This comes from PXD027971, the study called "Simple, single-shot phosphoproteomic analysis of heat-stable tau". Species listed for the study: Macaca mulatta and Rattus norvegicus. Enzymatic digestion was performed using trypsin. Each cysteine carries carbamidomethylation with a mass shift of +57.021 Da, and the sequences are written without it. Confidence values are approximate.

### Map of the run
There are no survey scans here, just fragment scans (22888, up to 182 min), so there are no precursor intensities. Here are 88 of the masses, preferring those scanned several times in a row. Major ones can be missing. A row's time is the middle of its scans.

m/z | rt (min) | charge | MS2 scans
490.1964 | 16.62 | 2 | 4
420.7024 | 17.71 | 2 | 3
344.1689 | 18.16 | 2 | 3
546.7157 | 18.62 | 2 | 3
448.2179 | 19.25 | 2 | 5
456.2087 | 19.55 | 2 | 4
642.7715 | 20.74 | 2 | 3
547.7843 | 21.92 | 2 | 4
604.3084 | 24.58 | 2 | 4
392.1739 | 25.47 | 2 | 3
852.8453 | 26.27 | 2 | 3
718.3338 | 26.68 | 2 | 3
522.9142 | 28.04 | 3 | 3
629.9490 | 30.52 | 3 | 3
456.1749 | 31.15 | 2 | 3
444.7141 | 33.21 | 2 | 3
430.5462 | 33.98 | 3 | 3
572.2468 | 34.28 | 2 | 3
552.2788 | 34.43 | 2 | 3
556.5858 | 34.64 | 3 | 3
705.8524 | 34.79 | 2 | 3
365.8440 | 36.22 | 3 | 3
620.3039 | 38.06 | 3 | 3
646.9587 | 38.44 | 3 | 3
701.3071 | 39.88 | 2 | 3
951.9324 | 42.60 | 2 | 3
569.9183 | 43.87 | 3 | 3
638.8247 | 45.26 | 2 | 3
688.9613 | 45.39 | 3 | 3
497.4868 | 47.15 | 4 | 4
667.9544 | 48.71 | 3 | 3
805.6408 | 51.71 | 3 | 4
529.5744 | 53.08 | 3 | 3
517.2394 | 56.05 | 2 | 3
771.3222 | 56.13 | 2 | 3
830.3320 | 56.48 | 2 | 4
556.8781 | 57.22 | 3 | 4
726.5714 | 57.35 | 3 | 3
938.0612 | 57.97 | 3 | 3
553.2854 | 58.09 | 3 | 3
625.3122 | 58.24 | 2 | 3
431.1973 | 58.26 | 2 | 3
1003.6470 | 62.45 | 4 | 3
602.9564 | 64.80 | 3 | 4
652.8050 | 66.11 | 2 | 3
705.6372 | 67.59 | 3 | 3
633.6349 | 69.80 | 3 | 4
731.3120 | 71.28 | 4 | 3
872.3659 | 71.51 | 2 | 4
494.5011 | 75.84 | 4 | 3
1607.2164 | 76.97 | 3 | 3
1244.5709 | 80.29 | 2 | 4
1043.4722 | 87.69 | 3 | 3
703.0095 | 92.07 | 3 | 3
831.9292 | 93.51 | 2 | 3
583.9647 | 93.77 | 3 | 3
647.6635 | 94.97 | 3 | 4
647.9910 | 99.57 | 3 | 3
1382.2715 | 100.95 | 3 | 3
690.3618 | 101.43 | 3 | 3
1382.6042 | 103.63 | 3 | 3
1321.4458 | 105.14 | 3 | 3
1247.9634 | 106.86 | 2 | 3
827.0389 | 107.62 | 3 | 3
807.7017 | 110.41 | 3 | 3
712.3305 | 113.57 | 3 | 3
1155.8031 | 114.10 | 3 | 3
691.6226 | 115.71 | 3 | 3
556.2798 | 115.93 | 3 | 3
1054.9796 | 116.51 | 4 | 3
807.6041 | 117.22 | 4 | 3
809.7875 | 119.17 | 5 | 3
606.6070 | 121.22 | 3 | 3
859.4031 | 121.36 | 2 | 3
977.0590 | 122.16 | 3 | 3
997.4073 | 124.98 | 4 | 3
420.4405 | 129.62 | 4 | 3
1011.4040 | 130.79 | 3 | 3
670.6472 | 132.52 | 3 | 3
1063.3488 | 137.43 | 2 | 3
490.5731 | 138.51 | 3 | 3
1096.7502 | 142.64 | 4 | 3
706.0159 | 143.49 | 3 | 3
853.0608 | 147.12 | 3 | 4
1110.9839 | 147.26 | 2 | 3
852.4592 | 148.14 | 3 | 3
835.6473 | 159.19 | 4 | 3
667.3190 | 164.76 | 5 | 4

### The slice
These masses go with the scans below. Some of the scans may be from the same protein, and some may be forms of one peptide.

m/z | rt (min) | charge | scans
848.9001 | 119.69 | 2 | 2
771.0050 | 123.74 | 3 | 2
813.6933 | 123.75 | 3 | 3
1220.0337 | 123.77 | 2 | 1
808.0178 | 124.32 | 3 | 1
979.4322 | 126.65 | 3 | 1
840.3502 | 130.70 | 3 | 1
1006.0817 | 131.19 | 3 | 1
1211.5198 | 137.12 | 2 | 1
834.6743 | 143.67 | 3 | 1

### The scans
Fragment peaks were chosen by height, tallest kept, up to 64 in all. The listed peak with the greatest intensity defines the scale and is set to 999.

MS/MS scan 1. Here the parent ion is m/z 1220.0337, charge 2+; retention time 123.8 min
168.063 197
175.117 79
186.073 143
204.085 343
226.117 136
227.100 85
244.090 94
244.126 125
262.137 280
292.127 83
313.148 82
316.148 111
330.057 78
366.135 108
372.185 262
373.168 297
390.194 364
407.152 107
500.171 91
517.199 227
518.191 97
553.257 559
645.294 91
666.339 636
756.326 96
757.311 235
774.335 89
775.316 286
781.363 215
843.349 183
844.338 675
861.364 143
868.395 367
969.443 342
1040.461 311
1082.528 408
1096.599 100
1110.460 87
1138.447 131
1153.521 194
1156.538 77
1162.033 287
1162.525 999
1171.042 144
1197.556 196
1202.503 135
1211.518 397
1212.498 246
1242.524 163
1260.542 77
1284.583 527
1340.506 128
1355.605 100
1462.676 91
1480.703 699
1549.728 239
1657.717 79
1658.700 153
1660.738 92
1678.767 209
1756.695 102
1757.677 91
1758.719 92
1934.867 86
Peak annotations: 262.137: y2, 390.194: y3, 553.257: y4, 666.339: y5, 781.363: y6, 868.395: y7, 969.443: y8, 1082.528: y9, 1197.556: y10, 1284.583: y11, 1480.703: y13, 244.126: y2-H2O, 372.185: y3-H2O, 373.168: y3-NH3, 1549.728: y14-H3PO4, 1678.767: y15-H3PO4, 1758.719: y15-H2O, 517.199: b5-H2O, 645.294: b6-H2O, 774.335: b7-H2O, 775.316: b7-NH3, 861.364: b8-H3PO4, 1040.461: b19-H3PO4++, 1171.042: precursor-H3PO4++, 1211.518: precursor-NH3++, 244.090: QD internal, 292.127: YQ internal, 316.148: SDL internal, 407.152: YQD internal
Call: QGFSDKES[Phospho]PVSDLTSDLYQDK, almost certain

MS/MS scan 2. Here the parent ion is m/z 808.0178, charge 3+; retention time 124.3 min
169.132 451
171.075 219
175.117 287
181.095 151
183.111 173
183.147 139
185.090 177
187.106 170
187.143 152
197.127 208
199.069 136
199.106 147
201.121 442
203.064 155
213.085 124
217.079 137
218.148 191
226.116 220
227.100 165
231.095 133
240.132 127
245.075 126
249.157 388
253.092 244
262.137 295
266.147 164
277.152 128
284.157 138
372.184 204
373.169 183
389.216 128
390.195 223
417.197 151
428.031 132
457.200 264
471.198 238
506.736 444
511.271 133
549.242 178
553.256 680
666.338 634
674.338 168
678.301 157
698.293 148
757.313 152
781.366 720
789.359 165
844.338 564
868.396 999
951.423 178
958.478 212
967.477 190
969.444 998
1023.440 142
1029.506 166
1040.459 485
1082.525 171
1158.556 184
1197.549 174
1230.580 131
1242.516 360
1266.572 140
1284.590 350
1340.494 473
Compared with scan 1, the neutral mass is about 17.02 Da lighter. Shared peaks include scan 1's y4, y5, y6, y7, y8, y9, y10 and y11.
Peak annotations: 262.137: y2, 390.195: y3, 553.256: y4, 666.338: y5, 781.366: y6, 868.396: y7, 969.444: y8, 1082.525: y9, 1197.549: y10, 1284.590: y11, 1340.494: b12, 372.184: y3-H2O, 373.169: y3-NH3, 951.423: y8-H2O, 1266.572: y11-H2O, 757.313: b7-H2O, 844.338: b8-H3PO4, 471.198: b9-H3PO4++, 1040.459: b10-H3PO4, 1242.516: b12-H3PO4, 678.301: b13-H3PO4++, 169.132: PV-CO internal, 187.106: VS internal, 197.127: PV internal, 203.064: SD internal, 249.157: LY-CO internal, 266.147: PVS-H2O internal, 277.152: LY internal, 284.157: PVS internal, 417.197: SDLT internal
Call: [Gln->pyro-Glu]-QGFSDKES[Phospho]PVSDLTSDLYQDK, more likely than not; [Gln->pyro-Glu]-QGFS[Phospho]DKESPVSDLTSDLYQDK, less likely
Too few site-determining ions to place the modification firmly.

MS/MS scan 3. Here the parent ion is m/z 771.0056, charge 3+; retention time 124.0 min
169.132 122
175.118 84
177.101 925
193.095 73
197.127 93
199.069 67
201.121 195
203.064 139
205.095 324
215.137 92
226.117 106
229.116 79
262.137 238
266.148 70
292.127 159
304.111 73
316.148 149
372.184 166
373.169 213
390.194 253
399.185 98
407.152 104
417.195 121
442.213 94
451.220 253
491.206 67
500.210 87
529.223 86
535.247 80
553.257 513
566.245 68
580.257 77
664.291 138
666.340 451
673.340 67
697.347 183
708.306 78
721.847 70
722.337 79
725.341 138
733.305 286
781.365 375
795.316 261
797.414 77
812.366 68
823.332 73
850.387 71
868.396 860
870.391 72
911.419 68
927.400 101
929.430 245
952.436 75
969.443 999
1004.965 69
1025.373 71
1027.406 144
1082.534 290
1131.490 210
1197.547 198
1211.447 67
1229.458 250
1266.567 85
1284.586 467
Relative to scan 1, this peptide measures about 128.06 Da lighter. The peaks in common include that scan's y4, y5, y6, y7, y8, y9, y10 and y11.
Peak annotations: 262.137: y2, 390.194: y3, 553.257: y4, 666.340: y5, 781.365: y6, 868.396: y7, 969.443: y8, 1082.534: y9, 1197.547: y10, 1284.586: y11, 205.095: b2, 292.127: b3, 407.152: b4, 535.247: b5, 664.291: b6, 1027.406: b9, 1229.458: b11, 823.332: b15++, 372.184: y3-H2O, 373.169: y3-NH3, 850.387: y7-H2O, 1266.567: y11-H2O, 1004.965: y18-H3PO4++, 733.305: b7-H3PO4, 929.430: b9-H3PO4, 1131.490: b11-H3PO4, 1211.447: b11-H2O, 566.245: b11-H3PO4++, 177.101: a2, 169.132: PV-CO internal, 197.127: PV internal, 201.121: DL-CO internal, 203.064: SD internal, 215.137: LT internal, 229.116: DL internal, 304.111: TSD internal, 316.148: SDL internal, 399.185: PVSD internal, 417.195: SDLT internal
Call: GFSDKES[Phospho]PVSDLTSDLYQDK, almost certain

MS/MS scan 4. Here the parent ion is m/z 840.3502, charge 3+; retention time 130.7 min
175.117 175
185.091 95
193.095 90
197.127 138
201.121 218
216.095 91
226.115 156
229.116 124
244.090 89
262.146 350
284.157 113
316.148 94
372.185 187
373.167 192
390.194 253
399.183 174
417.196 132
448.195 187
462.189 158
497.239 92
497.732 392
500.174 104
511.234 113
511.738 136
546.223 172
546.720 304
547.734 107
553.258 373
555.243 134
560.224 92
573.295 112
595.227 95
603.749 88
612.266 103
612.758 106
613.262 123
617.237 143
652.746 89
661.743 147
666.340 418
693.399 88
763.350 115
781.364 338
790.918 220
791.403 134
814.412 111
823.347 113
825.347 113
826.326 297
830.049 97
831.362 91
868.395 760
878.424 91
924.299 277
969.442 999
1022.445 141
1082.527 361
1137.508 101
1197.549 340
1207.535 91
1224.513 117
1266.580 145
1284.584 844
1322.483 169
Compared with scan 1, the neutral mass is about 79.98 Da heavier. Recurring here: scan 1's y4, y5, y6, y7, y8, y9, y10 and y11.
Peak annotations: 390.194: y3, 553.258: y4, 666.340: y5, 781.364: y6, 868.395: y7, 969.442: y8, 1082.527: y9, 1197.549: y10, 1284.584: y11, 661.743: b11++, 372.185: y3-H2O, 373.167: y3-NH3, 763.350: y6-H2O, 1266.580: y11-H2O, 197.127: PV internal, 201.121: DL-CO internal, 216.095: QD-CO internal, 229.116: DL internal, 244.090: QD internal, 284.157: PVS internal, 316.148: SDL internal, 399.183: PVSD internal, 417.196: SDLT internal
Call: QGFS[Phospho]DKES[Phospho]PVSDLTSDLYQDK, highly likely

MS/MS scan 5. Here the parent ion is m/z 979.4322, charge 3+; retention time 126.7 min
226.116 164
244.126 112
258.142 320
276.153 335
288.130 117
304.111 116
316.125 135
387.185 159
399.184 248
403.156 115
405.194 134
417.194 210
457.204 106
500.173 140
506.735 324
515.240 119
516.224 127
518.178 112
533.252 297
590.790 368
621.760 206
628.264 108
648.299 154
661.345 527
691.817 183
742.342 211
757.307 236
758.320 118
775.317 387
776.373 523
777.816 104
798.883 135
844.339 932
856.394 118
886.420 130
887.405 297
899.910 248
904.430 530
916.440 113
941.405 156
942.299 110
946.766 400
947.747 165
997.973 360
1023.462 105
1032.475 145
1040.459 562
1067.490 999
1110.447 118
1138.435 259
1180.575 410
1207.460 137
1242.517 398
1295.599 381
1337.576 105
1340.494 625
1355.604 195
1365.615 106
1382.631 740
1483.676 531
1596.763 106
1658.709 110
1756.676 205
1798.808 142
Peak annotations: 276.153: y2, 405.194: y3, 533.252: y4, 661.345: y5, 776.373: y6, 904.430: y7, 1067.490: y8, 1180.575: y9, 590.790: y9++, 1295.599: y10, 648.299: y10++, 1382.631: y11, 691.817: y11++, 1483.676: y12, 742.342: y12++, 1596.763: y13, 798.883: y13++, 856.394: y14++, 1798.808: y15, 899.910: y15++, 997.973: y17++, 316.125: b3, 403.156: b4, 518.178: b5, 775.317: b7, 1138.435: b10, 1340.494: b12, 777.816: b14++, 1756.676: b16, 258.142: y2-H2O, 387.185: y3-H2O, 515.240: y4-H2O, 516.224: y4-NH3, 886.420: y7-H2O, 887.405: y7-NH3, 1365.615: y11-NH3, 1032.475: y18-H3PO4++, 500.173: b5-H2O, 628.264: b6-H2O, 757.307: b7-H2O, 844.339: b8-H3PO4, 1040.459: b10-H3PO4, 1207.460: b11-H2O, 1242.517: b12-H3PO4, 621.760: b12-H3PO4++, 1355.604: b13-H3PO4, 1658.709: b16-H3PO4, 288.130: a3, 1110.447: a10, 946.766: precursor-H3PO4+++, 244.126: DK internal, 304.111: TSD internal, 399.184: PVSD internal, 417.194: SDLT internal
Call: [Gln->pyro-Glu]-QGFSDKES[Phospho]PVSDLTSDLYQDKQEEK, almost certain

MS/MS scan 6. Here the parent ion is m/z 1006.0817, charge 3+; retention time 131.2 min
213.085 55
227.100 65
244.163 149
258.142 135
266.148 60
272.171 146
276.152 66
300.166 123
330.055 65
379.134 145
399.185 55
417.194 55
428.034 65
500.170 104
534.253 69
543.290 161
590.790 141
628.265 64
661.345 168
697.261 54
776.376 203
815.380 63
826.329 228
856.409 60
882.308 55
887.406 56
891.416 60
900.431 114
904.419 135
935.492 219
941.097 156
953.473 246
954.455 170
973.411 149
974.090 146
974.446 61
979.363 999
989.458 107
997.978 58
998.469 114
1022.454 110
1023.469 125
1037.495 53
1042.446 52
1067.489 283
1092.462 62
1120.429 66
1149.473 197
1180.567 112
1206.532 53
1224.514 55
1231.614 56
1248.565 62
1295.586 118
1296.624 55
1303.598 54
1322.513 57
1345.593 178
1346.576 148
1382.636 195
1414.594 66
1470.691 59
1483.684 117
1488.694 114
Compared with scan 5, the neutral mass is about 79.95 Da heavier. The peaks in common include that scan's y8, y9, y9++, y10, y11, y12, y14++ and y17++.
Peak annotations: 276.152: y2, 661.345: y5, 776.376: y6, 904.419: y7, 1067.489: y8, 534.253: y8++, 1180.567: y9, 590.790: y9++, 1295.586: y10, 1382.636: y11, 1483.684: y12, 856.409: y14++, 997.978: y17++, 258.142: y2-H2O, 887.406: y7-NH3, 891.416: y15-NH3++, 989.458: y17-NH3++, 500.170: b5-H3PO4, 628.265: b6-H3PO4, 1120.429: b10-H3PO4, 1322.513: b12-H3PO4, 973.411: precursor-H3PO4+++, 399.185: PVSD internal, 417.194: SDLT internal
Call: [Gln->pyro-Glu]-QGFS[Phospho]DKES[Phospho]PVSDLTSDLYQDKQEEK, almost certain

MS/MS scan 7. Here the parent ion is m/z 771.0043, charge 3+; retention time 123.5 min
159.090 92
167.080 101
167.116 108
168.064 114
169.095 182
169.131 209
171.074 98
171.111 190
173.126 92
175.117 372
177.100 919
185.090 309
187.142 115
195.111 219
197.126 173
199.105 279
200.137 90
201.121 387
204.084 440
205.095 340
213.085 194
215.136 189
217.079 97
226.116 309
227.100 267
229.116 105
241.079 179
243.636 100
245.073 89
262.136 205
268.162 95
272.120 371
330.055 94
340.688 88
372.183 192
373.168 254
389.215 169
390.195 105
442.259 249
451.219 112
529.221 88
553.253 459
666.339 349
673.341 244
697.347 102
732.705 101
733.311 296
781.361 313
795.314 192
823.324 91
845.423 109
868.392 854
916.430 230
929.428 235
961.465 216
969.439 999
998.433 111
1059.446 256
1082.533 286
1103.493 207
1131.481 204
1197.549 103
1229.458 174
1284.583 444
The same precursor as scan 3. Recurring here: scan 3's y4, y5, y6, y7, y8, y9, y10 and y11.
Peak annotations: 262.136: y2, 390.195: y3, 553.253: y4, 666.339: y5, 781.361: y6, 868.392: y7, 969.439: y8, 1082.533: y9, 1197.549: y10, 1284.583: y11, 205.095: b2, 1229.458: b11, 823.324: b15++, 372.183: y3-H2O, 373.168: y3-NH3, 733.311: b7-H3PO4, 929.428: b9-H3PO4, 1131.481: b11-H3PO4, 177.100: a2, 169.131: PV-CO internal, 187.142: LT-CO internal, 197.126: PV internal, 201.121: DL-CO internal, 215.136: LT internal, 229.116: DL internal
Call: GFSDKES[Phospho]PVSDLTSDLYQDK, highly likely; GFS[Phospho]DKESPVSDLTSDLYQDK, less likely
Too few site-determining ions to place the modification firmly.

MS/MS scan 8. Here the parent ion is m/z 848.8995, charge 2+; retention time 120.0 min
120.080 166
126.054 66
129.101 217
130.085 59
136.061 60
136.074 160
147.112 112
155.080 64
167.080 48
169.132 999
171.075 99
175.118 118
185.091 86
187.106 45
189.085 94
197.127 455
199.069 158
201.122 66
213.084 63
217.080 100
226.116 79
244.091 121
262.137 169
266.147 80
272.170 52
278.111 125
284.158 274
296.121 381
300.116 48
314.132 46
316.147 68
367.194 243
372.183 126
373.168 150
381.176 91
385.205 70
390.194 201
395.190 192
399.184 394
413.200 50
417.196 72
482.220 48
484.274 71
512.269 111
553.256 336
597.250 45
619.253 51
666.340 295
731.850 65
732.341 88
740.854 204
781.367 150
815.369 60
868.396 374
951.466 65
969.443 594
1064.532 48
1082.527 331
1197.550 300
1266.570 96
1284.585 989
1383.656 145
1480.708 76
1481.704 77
Against scan 7, the neutral mass is about 614.21 Da lighter. The peaks in common include scan 7's y4, y5, y6, y7, y8, y9, y10 and y11.
Peak annotations: 147.112: y1, 262.137: y2, 390.194: y3, 553.256: y4, 666.340: y5, 781.367: y6, 868.396: y7, 969.443: y8, 1082.527: y9, 1197.550: y10, 1284.585: y11, 1383.656: y12, 1480.708: y13, 740.854: y13++, 217.080: b2, 314.132: b3, 413.200: b4, 129.101: y1-H2O, 130.085: y1-NH3, 372.183: y3-H2O, 373.168: y3-NH3, 1266.570: y11-H2O, 731.850: y13-H2O++, 732.341: y13-NH3++, 199.069: b2-H2O, 296.121: b3-H2O, 395.190: b4-H2O, 482.220: b5-H2O, 597.250: b6-H2O, 189.085: a2, 385.205: a4, 167.080: SP-H2O internal, 169.132: PV-CO internal, 185.091: SP internal, 187.106: VS internal, 197.127: PV internal, 244.091: QD internal, 266.147: SPV-H2O internal, 284.158: SPV internal, 316.147: SDL internal, 399.184: PVSD internal, 417.196: SDLT internal, 512.269: PVSDL internal, 136.074: immonium Y, 1481.704: y13 isotope
Call: ESPVSDLTSDLYQDK, almost certain

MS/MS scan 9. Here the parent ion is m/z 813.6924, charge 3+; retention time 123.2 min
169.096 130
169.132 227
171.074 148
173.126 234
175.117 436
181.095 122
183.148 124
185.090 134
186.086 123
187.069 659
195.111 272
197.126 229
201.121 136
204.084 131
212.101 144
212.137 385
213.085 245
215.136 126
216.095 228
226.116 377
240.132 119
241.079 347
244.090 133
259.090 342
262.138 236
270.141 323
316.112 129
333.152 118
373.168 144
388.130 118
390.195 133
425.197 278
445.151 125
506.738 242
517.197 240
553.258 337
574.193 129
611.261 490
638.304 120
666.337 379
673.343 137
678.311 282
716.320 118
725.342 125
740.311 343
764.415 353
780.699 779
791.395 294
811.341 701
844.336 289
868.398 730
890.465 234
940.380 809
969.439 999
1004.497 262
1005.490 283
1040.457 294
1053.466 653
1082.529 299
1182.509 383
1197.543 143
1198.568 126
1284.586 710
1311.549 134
Same neutral mass as scan 1, in a different charge state. Recurring here: scan 1's y3, y4, y5, y7, y8, y9, y10 and y11.
Peak annotations: 262.138: y2, 390.195: y3, 553.258: y4, 666.337: y5, 868.398: y7, 969.439: y8, 1082.529: y9, 1197.543: y10, 1284.586: y11, 186.086: b2, 333.152: b3, 373.168: y3-NH3, 517.197: b5-H2O
Call: QGFSDKES[Phospho]PVSDLTSDLYQDK, more likely than not; QGFS[Phospho]DKESPVSDLTSDLYQDK, less likely
Too few site-determining ions to place the modification firmly.

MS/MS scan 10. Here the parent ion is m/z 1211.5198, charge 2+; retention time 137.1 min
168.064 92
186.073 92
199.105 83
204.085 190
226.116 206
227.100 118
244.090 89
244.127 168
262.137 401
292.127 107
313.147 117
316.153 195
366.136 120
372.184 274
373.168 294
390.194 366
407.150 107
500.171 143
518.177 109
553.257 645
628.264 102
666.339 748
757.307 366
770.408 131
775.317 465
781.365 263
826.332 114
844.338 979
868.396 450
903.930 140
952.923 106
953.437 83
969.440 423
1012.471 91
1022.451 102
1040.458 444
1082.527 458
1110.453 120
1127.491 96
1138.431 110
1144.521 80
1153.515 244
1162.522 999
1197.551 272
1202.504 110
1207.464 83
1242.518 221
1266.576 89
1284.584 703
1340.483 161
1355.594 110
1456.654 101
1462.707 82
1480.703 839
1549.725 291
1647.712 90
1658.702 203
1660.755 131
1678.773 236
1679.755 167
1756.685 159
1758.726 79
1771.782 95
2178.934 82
Against scan 1, the neutral mass is about 17.03 Da lighter. The peaks in common include that scan's y5, y6, y7, y8, y9, y10, y11 and y13.
Peak annotations: 262.137: y2, 390.194: y3, 553.257: y4, 666.339: y5, 781.365: y6, 868.396: y7, 969.440: y8, 1082.527: y9, 1197.551: y10, 1284.584: y11, 1480.703: y13, 1647.712: y14, 952.923: y16++, 1127.491: y19++, 775.317: b7, 1138.431: b10, 1340.483: b12, 1756.685: b16, 244.127: y2-H2O, 372.184: y3-H2O, 373.168: y3-NH3, 1266.576: y11-H2O, 1549.725: y14-H3PO4, 1678.773: y15-H3PO4, 1758.726: y15-H2O, 903.930: y16-H3PO4++, 500.171: b5-H2O, 628.264: b6-H2O, 757.307: b7-H2O, 844.338: b8-H3PO4, 1040.458: b10-H3PO4, 1207.464: b11-H2O, 1242.518: b12-H3PO4, 1355.594: b13-H3PO4, 1456.654: b14-H3PO4, 1658.702: b16-H3PO4, 1771.782: b17-H3PO4, 1162.522: precursor-H3PO4++, 1202.504: precursor-H2O++, 244.090: QD internal, 292.127: YQ internal, 407.150: YQD internal
Call: [Gln->pyro-Glu]-QGFSDKES[Phospho]PVSDLTSDLYQDK, almost certain

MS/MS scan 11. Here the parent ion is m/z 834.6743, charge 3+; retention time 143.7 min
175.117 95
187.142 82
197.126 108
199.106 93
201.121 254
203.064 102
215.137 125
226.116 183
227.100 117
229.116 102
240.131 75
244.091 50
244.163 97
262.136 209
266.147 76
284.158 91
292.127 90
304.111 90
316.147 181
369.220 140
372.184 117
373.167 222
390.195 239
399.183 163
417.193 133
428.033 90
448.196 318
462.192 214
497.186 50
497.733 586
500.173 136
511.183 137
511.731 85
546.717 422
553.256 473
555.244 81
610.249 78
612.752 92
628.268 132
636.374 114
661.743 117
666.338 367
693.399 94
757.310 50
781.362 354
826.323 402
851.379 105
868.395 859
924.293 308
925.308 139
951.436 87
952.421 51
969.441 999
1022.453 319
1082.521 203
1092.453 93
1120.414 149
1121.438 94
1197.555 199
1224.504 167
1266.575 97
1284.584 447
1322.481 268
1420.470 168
Compared with scan 10, this peptide measures about 79.98 Da heavier. Recurring here: that scan's y4, y5, y6, y7, y8, y9, y10 and y11. Moved by the same mass: scan 10's b12 to 1420.470.
Peak annotations: 262.136: y2, 390.195: y3, 553.256: y4, 666.338: y5, 781.362: y6, 868.395: y7, 969.441: y8, 1082.521: y9, 1197.555: y10, 1284.584: y11, 1420.470: b12, 372.184: y3-H2O, 373.167: y3-NH3, 851.379: y7-NH3, 951.436: y8-H2O, 952.421: y8-NH3, 1266.575: y11-H2O, 500.173: b5-H3PO4, 628.268: b6-H3PO4, 757.310: b7-H3PO4, 924.293: b8-H3PO4, 511.183: b9-H3PO4++, 1120.414: b10-H3PO4, 1322.481: b12-H3PO4, 661.743: b12-H3PO4++, 187.142: LT-CO internal, 197.126: PV internal, 201.121: DL-CO internal, 203.064: SD internal, 215.137: LT internal, 229.116: DL internal, 244.091: QD internal, 266.147: PVS-H2O internal, 284.158: PVS internal, 292.127: YQ internal, 304.111: TSD internal, 316.147: SDL internal, 399.183: PVSD internal, 417.193: SDLT internal
Call: [Gln->pyro-Glu]-QGFS[Phospho]DKES[Phospho]PVSDLTSDLYQDK, almost certain

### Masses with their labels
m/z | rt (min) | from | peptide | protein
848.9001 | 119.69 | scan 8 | ESPVSDLTSDLYQDK | Map1b
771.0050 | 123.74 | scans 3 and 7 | GFSDKES[Phospho]PVSDLTSDLYQDK | Map1b
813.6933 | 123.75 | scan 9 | QGFSDKES[Phospho]PVSDLTSDLYQDK (site uncertain) | Map1b
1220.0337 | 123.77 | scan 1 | QGFSDKES[Phospho]PVSDLTSDLYQDK | Map1b
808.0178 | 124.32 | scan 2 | [Gln->pyro-Glu]-QGFSDKES[Phospho]PVSDLTSDLYQDK (site uncertain) | Map1b
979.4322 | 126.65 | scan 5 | [Gln->pyro-Glu]-QGFSDKES[Phospho]PVSDLTSDLYQDKQEEK | Map1b
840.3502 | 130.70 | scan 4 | QGFS[Phospho]DKES[Phospho]PVSDLTSDLYQDK | Map1b
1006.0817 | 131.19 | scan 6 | [Gln->pyro-Glu]-QGFS[Phospho]DKES[Phospho]PVSDLTSDLYQDKQEEK | Map1b
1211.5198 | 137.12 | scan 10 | [Gln->pyro-Glu]-QGFSDKES[Phospho]PVSDLTSDLYQDK | Map1b
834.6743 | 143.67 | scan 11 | [Gln->pyro-Glu]-QGFS[Phospho]DKES[Phospho]PVSDLTSDLYQDK | Map1b

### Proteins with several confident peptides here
- Scans 1, 2, 3, 4, 5, 6, 7, 8, 9, 10 and 11: 4 peptides of Microtubule-associated protein 1B (Map1b, P15205, Rattus norvegicus). These scans cover residues 1429-1453 of its 2461 residues.